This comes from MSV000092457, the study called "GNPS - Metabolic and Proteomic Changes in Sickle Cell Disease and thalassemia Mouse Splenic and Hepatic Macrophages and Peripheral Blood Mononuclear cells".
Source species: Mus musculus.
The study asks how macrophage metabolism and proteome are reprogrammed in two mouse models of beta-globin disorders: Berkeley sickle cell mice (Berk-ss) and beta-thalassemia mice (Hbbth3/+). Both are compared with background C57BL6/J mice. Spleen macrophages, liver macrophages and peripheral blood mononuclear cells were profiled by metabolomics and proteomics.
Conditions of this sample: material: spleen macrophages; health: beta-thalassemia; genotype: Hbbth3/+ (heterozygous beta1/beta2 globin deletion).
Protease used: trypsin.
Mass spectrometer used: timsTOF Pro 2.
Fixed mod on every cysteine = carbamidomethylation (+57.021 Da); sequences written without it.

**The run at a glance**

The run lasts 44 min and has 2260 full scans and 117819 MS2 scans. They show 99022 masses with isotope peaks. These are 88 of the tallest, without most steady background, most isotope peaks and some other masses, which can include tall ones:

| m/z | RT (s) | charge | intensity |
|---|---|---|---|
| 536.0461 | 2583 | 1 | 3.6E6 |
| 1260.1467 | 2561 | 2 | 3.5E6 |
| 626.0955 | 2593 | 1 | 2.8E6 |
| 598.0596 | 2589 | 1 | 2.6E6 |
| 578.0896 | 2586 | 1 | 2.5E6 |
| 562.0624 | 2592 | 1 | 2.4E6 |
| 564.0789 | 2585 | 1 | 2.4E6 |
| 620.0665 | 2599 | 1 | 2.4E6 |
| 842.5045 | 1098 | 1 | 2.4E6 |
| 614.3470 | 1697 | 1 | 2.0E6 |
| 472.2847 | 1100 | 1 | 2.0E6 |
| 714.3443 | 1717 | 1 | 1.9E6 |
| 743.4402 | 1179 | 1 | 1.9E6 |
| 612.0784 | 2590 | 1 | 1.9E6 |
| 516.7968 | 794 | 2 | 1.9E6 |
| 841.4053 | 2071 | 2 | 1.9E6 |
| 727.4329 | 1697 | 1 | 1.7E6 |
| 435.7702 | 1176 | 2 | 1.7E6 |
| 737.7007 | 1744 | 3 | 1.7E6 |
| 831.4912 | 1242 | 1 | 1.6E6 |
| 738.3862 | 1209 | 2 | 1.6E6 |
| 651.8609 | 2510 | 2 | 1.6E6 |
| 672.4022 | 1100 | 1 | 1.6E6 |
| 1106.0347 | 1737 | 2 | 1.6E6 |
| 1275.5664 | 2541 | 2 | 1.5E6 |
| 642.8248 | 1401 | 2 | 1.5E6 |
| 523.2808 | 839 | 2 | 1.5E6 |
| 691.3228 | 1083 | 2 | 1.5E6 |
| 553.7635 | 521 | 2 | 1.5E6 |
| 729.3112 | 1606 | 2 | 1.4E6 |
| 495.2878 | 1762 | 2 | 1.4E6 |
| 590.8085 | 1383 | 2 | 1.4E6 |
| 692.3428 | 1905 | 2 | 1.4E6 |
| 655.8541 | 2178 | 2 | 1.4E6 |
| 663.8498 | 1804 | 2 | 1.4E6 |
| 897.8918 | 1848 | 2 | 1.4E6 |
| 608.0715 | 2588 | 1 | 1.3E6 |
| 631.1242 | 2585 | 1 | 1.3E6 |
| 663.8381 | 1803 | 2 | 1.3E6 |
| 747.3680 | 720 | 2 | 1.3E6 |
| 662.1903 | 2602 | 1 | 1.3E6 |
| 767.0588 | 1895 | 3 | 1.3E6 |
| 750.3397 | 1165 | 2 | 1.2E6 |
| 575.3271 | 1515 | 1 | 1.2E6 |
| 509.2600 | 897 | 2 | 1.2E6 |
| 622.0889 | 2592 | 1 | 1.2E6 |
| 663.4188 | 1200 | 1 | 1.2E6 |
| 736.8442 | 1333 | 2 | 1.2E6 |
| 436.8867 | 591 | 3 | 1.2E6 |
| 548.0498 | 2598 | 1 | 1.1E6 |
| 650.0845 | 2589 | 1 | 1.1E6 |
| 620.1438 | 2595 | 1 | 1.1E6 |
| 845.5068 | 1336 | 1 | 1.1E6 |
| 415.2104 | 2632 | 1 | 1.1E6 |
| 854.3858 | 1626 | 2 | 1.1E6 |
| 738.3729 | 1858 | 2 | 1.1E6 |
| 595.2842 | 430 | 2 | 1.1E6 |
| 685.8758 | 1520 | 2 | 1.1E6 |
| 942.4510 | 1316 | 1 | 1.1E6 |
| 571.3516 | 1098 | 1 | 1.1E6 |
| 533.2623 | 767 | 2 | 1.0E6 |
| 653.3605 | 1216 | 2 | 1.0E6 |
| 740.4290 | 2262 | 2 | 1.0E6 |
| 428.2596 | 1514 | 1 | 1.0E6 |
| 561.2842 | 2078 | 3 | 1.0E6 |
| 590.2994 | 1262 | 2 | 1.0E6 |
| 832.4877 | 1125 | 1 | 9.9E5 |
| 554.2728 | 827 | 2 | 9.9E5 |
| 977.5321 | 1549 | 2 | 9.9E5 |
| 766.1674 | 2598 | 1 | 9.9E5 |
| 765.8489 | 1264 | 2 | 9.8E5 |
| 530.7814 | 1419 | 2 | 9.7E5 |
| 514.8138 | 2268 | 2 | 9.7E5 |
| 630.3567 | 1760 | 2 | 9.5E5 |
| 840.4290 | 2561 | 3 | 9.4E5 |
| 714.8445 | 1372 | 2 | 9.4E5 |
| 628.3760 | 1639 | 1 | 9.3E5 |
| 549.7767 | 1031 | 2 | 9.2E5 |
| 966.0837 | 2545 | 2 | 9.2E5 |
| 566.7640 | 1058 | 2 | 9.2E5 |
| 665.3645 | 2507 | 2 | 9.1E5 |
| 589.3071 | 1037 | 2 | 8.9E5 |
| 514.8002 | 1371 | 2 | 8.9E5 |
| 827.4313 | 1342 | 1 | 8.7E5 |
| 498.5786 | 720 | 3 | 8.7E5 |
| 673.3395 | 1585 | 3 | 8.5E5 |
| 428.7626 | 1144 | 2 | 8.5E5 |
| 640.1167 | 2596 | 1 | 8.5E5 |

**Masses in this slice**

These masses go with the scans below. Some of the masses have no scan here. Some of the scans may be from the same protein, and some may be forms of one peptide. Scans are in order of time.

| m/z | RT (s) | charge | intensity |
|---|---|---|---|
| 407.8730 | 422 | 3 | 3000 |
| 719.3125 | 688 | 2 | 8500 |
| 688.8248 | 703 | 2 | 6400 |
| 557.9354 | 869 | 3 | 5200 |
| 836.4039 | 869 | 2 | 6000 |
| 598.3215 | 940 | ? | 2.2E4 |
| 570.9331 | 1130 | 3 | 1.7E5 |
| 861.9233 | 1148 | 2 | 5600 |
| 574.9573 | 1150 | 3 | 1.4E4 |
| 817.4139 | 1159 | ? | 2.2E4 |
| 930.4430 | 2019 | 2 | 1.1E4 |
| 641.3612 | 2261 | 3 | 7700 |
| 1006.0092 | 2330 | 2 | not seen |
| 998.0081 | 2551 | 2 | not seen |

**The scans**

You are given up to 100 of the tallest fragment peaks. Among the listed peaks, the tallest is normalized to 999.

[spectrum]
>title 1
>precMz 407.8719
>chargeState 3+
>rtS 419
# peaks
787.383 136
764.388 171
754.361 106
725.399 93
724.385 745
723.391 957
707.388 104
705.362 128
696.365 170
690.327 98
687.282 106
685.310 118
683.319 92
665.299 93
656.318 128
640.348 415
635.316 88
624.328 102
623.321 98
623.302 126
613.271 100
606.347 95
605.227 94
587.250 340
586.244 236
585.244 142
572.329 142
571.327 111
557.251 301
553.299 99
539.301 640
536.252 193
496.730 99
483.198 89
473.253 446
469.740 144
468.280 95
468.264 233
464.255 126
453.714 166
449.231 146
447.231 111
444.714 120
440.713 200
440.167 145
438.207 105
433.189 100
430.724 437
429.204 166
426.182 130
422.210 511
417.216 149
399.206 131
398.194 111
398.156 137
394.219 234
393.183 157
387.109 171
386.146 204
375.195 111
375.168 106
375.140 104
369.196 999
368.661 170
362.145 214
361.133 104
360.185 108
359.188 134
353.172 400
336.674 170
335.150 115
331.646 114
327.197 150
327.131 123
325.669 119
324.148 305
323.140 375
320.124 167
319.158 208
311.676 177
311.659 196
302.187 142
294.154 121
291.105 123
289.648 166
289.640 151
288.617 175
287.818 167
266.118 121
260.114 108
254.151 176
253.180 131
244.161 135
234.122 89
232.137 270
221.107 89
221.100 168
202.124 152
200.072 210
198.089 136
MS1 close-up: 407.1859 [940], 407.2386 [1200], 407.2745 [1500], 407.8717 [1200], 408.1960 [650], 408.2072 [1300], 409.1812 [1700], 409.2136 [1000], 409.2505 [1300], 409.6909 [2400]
Hits:
* SPLHM[Oxidation]TAVHGR (high)
From: Serine/threonine-protein phosphatase 6 regulatory ankyrin repeat subunit B (Ankrd44, B2RXR6)
Peaks accounted for:
y2+ 232.137
y6-H2O++ 311.676
y3+ 369.196
b4-H2O+ 417.216
y8-H2O++ 453.714
y4+ 468.264
y5+ 539.301
y6-NH3+ 623.321
y6+ 640.348
b6-H2O+ 665.299
b6+ 683.319
b7+ 754.361
y7+ 787.383

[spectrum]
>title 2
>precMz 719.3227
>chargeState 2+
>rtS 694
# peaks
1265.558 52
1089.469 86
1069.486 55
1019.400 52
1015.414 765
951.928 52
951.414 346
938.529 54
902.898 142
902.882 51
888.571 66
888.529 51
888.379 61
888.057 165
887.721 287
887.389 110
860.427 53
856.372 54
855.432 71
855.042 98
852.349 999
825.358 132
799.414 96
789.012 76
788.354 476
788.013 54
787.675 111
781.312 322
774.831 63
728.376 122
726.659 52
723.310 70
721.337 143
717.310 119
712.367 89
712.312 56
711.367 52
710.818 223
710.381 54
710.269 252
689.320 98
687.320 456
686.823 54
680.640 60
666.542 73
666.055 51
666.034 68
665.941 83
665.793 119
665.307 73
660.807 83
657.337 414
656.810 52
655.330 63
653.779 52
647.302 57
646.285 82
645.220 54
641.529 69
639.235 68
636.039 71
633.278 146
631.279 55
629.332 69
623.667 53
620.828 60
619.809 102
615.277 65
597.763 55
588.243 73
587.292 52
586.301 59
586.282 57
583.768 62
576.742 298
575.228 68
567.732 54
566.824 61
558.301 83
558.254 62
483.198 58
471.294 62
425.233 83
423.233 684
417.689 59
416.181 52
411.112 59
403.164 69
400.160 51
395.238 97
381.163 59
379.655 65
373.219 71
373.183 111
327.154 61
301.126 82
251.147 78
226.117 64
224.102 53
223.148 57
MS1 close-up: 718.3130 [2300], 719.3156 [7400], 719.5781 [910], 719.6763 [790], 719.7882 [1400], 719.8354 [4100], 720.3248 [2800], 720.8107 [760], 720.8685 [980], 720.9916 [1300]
Hits:
* TALHYAAASDM[Oxidation]DR (high)
From: Serine/threonine-protein phosphatase 6 regulatory ankyrin repeat subunit B (Ankrd44, B2RXR6)
Peaks accounted for:
y3-CH4SO+ 373.183
a4+ 395.238
b4+ 423.233
a5+ 558.301
y10-H2O++ 567.732
y10++ 576.742
b5+ 586.301
y11++ 633.278
y5+ 639.235
b6+ 657.337
y6+ 710.269
precursor-NH3++ 710.818
b7+ 728.376
y7+ 781.312
y8-CH4SO+ 788.354
b8+ 799.414
y8+ 852.349
y9-CH4SO+ 951.414
y9+ 1015.414
y11+ 1265.558

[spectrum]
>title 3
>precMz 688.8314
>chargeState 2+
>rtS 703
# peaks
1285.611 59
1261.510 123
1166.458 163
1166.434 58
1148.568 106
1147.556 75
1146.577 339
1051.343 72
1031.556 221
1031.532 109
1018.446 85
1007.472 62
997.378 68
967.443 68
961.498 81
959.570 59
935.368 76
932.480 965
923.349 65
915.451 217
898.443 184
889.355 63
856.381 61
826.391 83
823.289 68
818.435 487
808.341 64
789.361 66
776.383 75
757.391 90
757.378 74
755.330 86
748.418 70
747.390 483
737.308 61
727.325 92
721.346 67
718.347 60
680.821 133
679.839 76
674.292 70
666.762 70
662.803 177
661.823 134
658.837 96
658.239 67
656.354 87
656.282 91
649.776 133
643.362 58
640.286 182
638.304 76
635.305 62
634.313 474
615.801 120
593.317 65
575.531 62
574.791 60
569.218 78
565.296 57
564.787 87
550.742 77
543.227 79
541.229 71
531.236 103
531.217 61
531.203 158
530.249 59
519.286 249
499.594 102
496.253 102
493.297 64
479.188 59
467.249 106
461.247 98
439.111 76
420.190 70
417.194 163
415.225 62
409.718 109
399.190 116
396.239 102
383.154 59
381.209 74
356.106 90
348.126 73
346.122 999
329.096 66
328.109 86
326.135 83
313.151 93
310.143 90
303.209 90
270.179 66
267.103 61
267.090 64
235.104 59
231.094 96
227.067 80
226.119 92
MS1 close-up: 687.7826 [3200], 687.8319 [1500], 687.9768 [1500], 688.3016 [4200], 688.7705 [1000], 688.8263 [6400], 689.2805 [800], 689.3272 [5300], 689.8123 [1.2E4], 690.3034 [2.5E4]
Hits:
* TEDVNALDSEKR (high)
From: Serine/threonine-protein phosphatase 6 regulatory ankyrin repeat subunit B (Ankrd44, B2RXR6)
Peaks accounted for:
b2+ 231.094
y2+ 303.209
b3-H2O+ 328.109
b3+ 346.122
y7++ 409.718
y3-NH3+ 415.225
y4+ 519.286
b5-H2O+ 541.229
y10-H2O++ 564.787
y5+ 634.313
y11++ 638.304
precursor-H2O++ 679.839
y6+ 747.390
y7+ 818.435
y8-NH3+ 915.451
y8+ 932.480
y9+ 1031.556
y10+ 1146.577

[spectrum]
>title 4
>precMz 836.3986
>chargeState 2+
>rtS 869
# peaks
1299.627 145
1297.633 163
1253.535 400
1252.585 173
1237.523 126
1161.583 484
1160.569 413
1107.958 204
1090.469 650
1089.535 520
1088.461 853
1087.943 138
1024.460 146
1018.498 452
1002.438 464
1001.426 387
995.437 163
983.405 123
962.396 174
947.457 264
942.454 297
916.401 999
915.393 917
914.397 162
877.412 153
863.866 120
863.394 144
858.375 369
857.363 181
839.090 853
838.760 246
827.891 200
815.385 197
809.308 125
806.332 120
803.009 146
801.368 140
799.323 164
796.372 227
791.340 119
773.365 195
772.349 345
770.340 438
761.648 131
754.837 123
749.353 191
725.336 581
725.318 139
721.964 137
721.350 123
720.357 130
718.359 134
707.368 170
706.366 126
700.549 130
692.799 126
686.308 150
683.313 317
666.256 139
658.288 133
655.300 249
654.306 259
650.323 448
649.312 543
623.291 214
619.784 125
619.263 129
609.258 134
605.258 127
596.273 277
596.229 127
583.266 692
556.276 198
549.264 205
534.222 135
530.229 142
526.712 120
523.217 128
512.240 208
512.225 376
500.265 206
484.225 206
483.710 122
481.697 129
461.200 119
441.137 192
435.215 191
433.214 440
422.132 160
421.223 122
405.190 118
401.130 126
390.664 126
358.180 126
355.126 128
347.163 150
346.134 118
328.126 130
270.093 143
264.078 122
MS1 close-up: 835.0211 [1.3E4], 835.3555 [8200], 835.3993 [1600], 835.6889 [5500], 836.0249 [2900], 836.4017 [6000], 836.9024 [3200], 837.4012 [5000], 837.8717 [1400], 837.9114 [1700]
Hits:
* TCLHAAAAGGNVECIK (high)
From: Serine/threonine-protein phosphatase 6 regulatory ankyrin repeat subunit B (Ankrd44, B2RXR6)
Peaks accounted for:
b4+ 512.225
y4+ 549.264
b5+ 583.266
y13++ 649.312
b6+ 654.306
b7+ 725.336
b15-NH3++ 754.837
b8+ 796.372
precursor-NH3++ 827.891
y9+ 947.457
y10+ 1018.498
b11+ 1024.460
y11+ 1089.535
y12+ 1160.569
b13+ 1252.585
y13+ 1297.633

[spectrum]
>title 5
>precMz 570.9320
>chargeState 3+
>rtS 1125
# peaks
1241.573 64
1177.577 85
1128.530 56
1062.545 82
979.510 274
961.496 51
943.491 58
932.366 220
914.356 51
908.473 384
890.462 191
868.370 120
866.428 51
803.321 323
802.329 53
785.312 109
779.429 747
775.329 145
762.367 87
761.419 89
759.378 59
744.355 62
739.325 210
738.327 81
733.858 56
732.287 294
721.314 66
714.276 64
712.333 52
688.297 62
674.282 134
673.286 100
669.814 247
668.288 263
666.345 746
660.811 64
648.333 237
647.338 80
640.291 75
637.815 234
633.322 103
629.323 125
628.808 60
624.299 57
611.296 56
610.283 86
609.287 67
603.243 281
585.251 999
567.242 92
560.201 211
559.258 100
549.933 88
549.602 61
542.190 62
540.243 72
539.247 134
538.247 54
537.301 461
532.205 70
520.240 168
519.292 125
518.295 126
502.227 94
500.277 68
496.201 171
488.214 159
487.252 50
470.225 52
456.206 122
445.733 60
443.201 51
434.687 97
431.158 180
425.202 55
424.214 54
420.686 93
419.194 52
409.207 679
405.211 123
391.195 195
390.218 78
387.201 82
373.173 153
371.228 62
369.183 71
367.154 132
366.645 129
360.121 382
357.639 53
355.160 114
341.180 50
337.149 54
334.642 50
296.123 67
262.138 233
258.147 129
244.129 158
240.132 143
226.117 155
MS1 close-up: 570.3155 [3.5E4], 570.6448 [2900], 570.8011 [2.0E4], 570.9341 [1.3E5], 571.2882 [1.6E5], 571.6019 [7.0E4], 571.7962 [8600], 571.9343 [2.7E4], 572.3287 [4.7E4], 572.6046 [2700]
Hits: no confident match

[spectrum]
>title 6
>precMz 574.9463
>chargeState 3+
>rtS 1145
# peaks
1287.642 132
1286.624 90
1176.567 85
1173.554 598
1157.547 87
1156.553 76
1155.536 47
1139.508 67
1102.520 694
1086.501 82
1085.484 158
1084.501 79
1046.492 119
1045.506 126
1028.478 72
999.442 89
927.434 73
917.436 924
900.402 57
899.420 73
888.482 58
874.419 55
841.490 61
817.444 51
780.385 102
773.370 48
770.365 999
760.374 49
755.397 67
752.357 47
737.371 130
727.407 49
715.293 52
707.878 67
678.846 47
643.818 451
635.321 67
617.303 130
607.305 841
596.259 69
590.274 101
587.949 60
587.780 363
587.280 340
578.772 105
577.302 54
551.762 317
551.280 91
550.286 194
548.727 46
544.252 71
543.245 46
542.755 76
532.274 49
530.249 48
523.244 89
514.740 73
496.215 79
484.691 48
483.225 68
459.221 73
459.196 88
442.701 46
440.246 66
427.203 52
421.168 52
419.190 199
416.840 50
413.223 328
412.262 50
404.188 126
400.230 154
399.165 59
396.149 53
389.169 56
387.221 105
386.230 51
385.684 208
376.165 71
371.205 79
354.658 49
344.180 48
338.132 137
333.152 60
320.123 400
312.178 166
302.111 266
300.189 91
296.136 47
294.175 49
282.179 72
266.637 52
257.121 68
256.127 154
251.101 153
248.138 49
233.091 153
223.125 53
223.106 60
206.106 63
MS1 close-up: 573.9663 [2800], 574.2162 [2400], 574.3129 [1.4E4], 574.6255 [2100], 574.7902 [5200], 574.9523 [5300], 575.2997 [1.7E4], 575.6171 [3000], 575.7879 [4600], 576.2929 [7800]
Hits:
* YSSVIAGQFYGHTHR (high)
From: Cyclic GMP-AMP phosphodiesterase SMPDL3A (Smpdl3a, P70158)
Peaks accounted for:
a2+ 223.106
b2-H2O+ 233.091
b2+ 251.101
y4-H2O++ 266.637
int(SVI-H2O) 282.179
int(GHT) 296.136
int(SVI) 300.189
y2+ 312.178
b3-H2O+ 320.123
int(GQF) 333.152
b3+ 338.132
y6++ 385.684
int(SSVI) 387.221
y3+ 413.223
b4-H2O+ 419.190
int(YGHT) 459.196
y7++ 459.221
int(GQFY) 496.215
y8-NH3++ 514.740
y8++ 523.244
b5-H2O+ 532.274
y9-H2O++ 542.755
y9-NH3++ 543.245
b5+ 550.286
y9++ 551.762
y10-NH3++ 578.772
y10++ 587.280
y10++ isotope 587.780
y5-NH3+ 590.274
y5+ 607.305
y11++ 643.818
y6-H2O+ 752.357
y6+ 770.365
y14++ 780.385
y7-H2O+ 899.420
y7-NH3+ 900.402
y7+ 917.436
y8-NH3+ 1028.478
y8+ 1045.506
y9-H2O+ 1084.501
y9-NH3+ 1085.484
y9+ 1102.520
b11-H2O+ 1155.536
b11+ 1173.554
y11+ 1286.624

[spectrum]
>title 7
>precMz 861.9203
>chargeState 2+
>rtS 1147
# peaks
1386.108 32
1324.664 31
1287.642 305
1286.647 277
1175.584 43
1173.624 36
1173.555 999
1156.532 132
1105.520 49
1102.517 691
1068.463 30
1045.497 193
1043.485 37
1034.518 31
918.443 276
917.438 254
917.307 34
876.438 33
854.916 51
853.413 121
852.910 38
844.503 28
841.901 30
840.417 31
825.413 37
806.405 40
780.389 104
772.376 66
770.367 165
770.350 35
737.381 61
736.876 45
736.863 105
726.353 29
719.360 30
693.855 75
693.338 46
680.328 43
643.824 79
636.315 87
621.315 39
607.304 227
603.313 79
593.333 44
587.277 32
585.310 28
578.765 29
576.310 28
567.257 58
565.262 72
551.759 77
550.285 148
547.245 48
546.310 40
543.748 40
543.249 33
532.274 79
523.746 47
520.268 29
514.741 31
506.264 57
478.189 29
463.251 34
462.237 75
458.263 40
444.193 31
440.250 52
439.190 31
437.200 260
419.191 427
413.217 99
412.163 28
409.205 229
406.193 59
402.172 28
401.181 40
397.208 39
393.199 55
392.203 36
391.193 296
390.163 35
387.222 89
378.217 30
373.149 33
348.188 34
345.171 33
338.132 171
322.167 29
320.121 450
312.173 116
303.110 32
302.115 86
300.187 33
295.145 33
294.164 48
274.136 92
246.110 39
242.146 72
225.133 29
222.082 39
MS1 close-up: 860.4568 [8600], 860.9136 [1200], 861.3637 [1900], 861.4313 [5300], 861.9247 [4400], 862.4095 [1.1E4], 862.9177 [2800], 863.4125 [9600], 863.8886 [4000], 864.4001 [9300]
The same neutral mass as scan 6, in a different charge state and at about the same time. Shared peaks include that scan's y7+, y8+, y9+, y9++, y10++, y11+, y11++ and y14++.
Hits:
* YSSVIAGQFYGHTHR (high)
From: Cyclic GMP-AMP phosphodiesterase SMPDL3A (Smpdl3a, P70158)
Peaks accounted for:
y2-H2O+ 294.164
y2+ 312.173
b3-H2O+ 320.121
b3+ 338.132
int(SSVI) 387.222
a4+ 409.205
b4-H2O+ 419.191
b4+ 437.200
y8-NH3++ 514.741
b5-H2O+ 532.274
y9-NH3++ 543.249
y9-NH3++ isotope 543.748
b5+ 550.285
y9++ 551.759
y10-NH3++ 578.765
y10++ 587.277
b6-H2O+ 603.313
y5+ 607.304
b6+ 621.315
y11++ 643.824
y13++ 736.876
y13++ isotope 737.381
y6+ 770.367
y14++ 780.389
b8+ 806.405
precursor-H2O++ 852.910
precursor-NH3++ 853.413
y7+ 917.438
y7+ isotope 918.443
y8+ 1045.497
y9+ 1102.517
b11-NH3+ 1156.532
b11+ 1173.555
y11+ 1286.647
y11+ isotope 1287.642

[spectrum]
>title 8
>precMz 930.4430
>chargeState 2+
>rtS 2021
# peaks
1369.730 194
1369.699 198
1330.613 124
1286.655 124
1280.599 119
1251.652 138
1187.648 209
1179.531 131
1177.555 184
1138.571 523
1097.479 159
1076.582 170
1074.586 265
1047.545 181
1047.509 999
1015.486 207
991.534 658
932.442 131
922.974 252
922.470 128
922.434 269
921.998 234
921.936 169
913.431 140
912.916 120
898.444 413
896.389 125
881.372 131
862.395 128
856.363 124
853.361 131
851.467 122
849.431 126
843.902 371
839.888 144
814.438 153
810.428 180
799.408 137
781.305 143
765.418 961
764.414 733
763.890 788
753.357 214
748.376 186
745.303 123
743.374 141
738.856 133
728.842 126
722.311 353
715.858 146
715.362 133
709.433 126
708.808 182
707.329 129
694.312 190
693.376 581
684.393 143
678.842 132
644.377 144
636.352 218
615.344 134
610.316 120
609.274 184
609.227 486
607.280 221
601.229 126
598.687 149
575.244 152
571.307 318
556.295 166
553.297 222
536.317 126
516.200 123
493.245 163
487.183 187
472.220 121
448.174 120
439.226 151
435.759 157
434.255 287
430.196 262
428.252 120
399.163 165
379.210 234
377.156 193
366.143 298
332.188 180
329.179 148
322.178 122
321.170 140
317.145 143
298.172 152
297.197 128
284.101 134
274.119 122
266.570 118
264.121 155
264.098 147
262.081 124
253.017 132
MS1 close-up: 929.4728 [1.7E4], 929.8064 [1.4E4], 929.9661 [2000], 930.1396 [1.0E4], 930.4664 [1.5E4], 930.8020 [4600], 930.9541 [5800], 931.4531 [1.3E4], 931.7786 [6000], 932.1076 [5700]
Hits:
* FW[Dioxidation]QDLM[Oxidation]NIAGTTLSSK (fairly high)
From: T-complex protein 1 subunit beta (Cct2, P80314)
Peaks accounted for:
b2+ 366.143
y4+ 434.255
int(W[Dioxidation]QDL) 575.244
b4+ 609.227
y6+ 636.352
y7+ 693.376
a5+ 694.312
b5+ 722.311
y8+ 764.414
precursor-CH4SO++ 898.444
precursor-NH3++ 921.936
precursor-NH3++ isotope 922.434
y10+ 991.534
y11+ 1138.571
y12+ 1251.652

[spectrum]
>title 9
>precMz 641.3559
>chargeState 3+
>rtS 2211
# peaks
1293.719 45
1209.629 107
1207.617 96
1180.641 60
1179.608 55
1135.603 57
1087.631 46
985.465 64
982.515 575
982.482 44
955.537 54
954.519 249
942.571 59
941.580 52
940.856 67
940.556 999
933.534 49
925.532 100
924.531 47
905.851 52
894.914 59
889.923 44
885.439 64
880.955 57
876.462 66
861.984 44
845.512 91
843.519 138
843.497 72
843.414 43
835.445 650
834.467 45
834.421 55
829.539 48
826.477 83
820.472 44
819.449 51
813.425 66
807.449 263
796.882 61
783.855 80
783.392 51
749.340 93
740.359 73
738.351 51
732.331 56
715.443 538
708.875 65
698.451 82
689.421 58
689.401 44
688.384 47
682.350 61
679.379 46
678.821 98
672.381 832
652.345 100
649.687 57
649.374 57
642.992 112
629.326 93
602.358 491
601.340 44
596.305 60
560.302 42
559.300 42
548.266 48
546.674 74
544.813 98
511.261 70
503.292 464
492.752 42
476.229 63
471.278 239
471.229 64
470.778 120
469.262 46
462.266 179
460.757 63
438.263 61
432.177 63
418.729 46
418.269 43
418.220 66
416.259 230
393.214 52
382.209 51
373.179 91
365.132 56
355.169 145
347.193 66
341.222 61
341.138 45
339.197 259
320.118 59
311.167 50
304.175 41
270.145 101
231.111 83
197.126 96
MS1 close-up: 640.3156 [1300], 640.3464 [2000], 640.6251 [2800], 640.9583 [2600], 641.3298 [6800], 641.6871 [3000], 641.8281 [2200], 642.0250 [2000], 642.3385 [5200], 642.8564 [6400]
Hits:
* FRPSIAYFPQIVSVAAR (high)
From: Isochorismatase domain-containing protein 2A (Isoc2a, P85094)
Peaks accounted for:
b2+ 304.175
y4+ 416.259
b7++ 418.220
y9-NH3++ 462.266
y9++ 470.778
b4-NH3+ 471.229
y5+ 503.292
b5+ 601.340
y6+ 602.358
b11-NH3++ 652.345
b6+ 672.381
y7+ 715.443
a7+ 807.449
y8-NH3+ 826.477
b7+ 835.445
y8+ 843.497
y9+ 940.556
a8+ 954.519
b8+ 982.515
y10+ 1087.631
b10+ 1207.617

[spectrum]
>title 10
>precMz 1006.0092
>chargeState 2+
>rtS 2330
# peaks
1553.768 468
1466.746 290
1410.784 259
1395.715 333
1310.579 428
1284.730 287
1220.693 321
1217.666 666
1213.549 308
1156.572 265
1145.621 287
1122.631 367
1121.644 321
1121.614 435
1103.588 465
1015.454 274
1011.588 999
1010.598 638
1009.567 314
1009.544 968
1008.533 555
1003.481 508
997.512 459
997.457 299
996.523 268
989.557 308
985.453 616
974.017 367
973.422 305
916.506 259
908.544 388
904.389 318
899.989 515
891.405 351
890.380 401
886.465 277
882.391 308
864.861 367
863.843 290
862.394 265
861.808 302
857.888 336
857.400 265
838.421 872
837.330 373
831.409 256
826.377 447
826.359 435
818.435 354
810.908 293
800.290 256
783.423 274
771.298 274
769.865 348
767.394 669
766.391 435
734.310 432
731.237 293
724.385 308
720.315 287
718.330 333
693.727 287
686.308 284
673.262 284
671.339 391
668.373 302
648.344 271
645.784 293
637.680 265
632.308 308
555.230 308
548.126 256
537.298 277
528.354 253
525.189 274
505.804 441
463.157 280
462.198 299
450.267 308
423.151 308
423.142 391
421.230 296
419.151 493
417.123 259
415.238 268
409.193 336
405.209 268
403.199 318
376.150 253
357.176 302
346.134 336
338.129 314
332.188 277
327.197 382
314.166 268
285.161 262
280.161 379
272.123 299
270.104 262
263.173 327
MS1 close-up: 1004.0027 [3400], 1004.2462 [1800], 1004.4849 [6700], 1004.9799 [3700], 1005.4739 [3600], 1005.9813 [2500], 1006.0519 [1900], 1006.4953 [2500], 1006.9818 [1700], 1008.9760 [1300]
Hits:
* EGTIGDM[Oxidation]AVLGITESFQVK (fairly high)
From: T-complex protein 1 subunit beta (Cct2, P80314)
Peaks accounted for:
b3-H2O+ 270.104
b6-H2O+ 555.230
y7+ 838.421
a9+ 862.394
b9+ 890.380
b10-H2O+ 985.453
precursor-NH3++ 997.512
b10+ 1003.481
y9+ 1008.533
y10-H2O+ 1103.588
y10+ 1121.614
y11+ 1220.693
y14+ 1553.768

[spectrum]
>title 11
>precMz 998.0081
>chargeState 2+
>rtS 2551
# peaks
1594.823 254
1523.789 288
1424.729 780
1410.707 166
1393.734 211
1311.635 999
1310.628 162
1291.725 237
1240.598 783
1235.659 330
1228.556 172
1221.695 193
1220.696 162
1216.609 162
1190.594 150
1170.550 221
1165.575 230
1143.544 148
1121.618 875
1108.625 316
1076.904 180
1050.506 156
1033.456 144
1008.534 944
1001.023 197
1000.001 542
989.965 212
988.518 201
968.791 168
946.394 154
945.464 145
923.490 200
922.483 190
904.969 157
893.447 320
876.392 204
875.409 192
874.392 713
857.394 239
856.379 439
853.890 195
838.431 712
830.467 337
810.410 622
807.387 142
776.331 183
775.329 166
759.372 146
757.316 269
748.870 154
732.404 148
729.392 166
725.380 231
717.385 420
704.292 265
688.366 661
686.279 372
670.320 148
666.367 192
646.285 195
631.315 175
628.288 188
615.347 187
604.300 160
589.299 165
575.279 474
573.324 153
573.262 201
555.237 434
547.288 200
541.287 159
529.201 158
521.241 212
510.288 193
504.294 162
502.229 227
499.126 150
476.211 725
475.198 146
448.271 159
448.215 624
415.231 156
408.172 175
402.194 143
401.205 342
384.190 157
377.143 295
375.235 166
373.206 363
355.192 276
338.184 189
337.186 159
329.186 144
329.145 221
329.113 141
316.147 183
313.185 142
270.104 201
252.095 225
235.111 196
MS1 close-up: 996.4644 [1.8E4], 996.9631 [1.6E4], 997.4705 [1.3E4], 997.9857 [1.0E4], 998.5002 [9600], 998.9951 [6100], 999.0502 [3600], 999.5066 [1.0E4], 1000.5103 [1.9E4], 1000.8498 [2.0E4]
Against scan 10, the neutral mass is about 16.00 Da lighter. The peaks in common include that scan's y7+, y9+, y10+ and y11+. Moved by the same mass: scan 10's b9+ to 874.392.
Hits:
* EGTIGDMAVLGITESFQVK (fairly high)
From: T-complex protein 1 subunit beta (Cct2, P80314)
Peaks accounted for:
b3-H2O+ 270.104
a4+ 373.206
b4+ 401.205
b6-H2O+ 555.237
b6+ 573.262
b7-H2O+ 686.279
b7+ 704.292
b8-H2O+ 757.316
b8+ 775.329
y7+ 838.431
b9-H2O+ 856.379
b9+ 874.392
y17++ 904.969
y9+ 1008.534
y10+ 1121.618
y11+ 1220.696
y11+ isotope 1221.695
y12+ 1291.725
y15+ 1594.823

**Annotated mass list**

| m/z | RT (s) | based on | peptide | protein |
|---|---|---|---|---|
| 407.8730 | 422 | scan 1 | SPLHM[Oxidation]TAVHGR | Ankrd44 |
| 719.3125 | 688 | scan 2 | TALHYAAASDM[Oxidation]DR | Ankrd44 |
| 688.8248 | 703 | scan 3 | TEDVNALDSEKR | Ankrd44 |
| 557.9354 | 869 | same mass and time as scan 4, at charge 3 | TCLHAAAAGGNVECIK | Ankrd44 |
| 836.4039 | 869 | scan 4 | TCLHAAAAGGNVECIK | Ankrd44 |
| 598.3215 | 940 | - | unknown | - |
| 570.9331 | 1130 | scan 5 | unknown | - |
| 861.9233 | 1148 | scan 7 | YSSVIAGQFYGHTHR | Smpdl3a |
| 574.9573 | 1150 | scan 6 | YSSVIAGQFYGHTHR | Smpdl3a |
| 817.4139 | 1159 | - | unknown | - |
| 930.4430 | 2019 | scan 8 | FW[Dioxidation]QDLM[Oxidation]NIAGTTLSSK | Cct2 |
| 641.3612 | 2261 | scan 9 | FRPSIAYFPQIVSVAAR | Isoc2a |
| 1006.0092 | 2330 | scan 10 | EGTIGDM[Oxidation]AVLGITESFQVK | Cct2 |
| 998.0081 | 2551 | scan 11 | EGTIGDMAVLGITESFQVK | Cct2 |

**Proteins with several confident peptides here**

- Scans 1, 2, 3 and 4: 4 peptides of Serine/threonine-protein phosphatase 6 regulatory ankyrin repeat subunit B (Ankrd44, B2RXR6). These scans cover residues 31-42, 308-318, 407-422 and 473-485 of its 993 residues.
- Scans 8, 10 and 11: 2 peptides of T-complex protein 1 subunit beta (Cct2, P80314). These scans cover residues 155-170 and 482-500 of its 535 residues.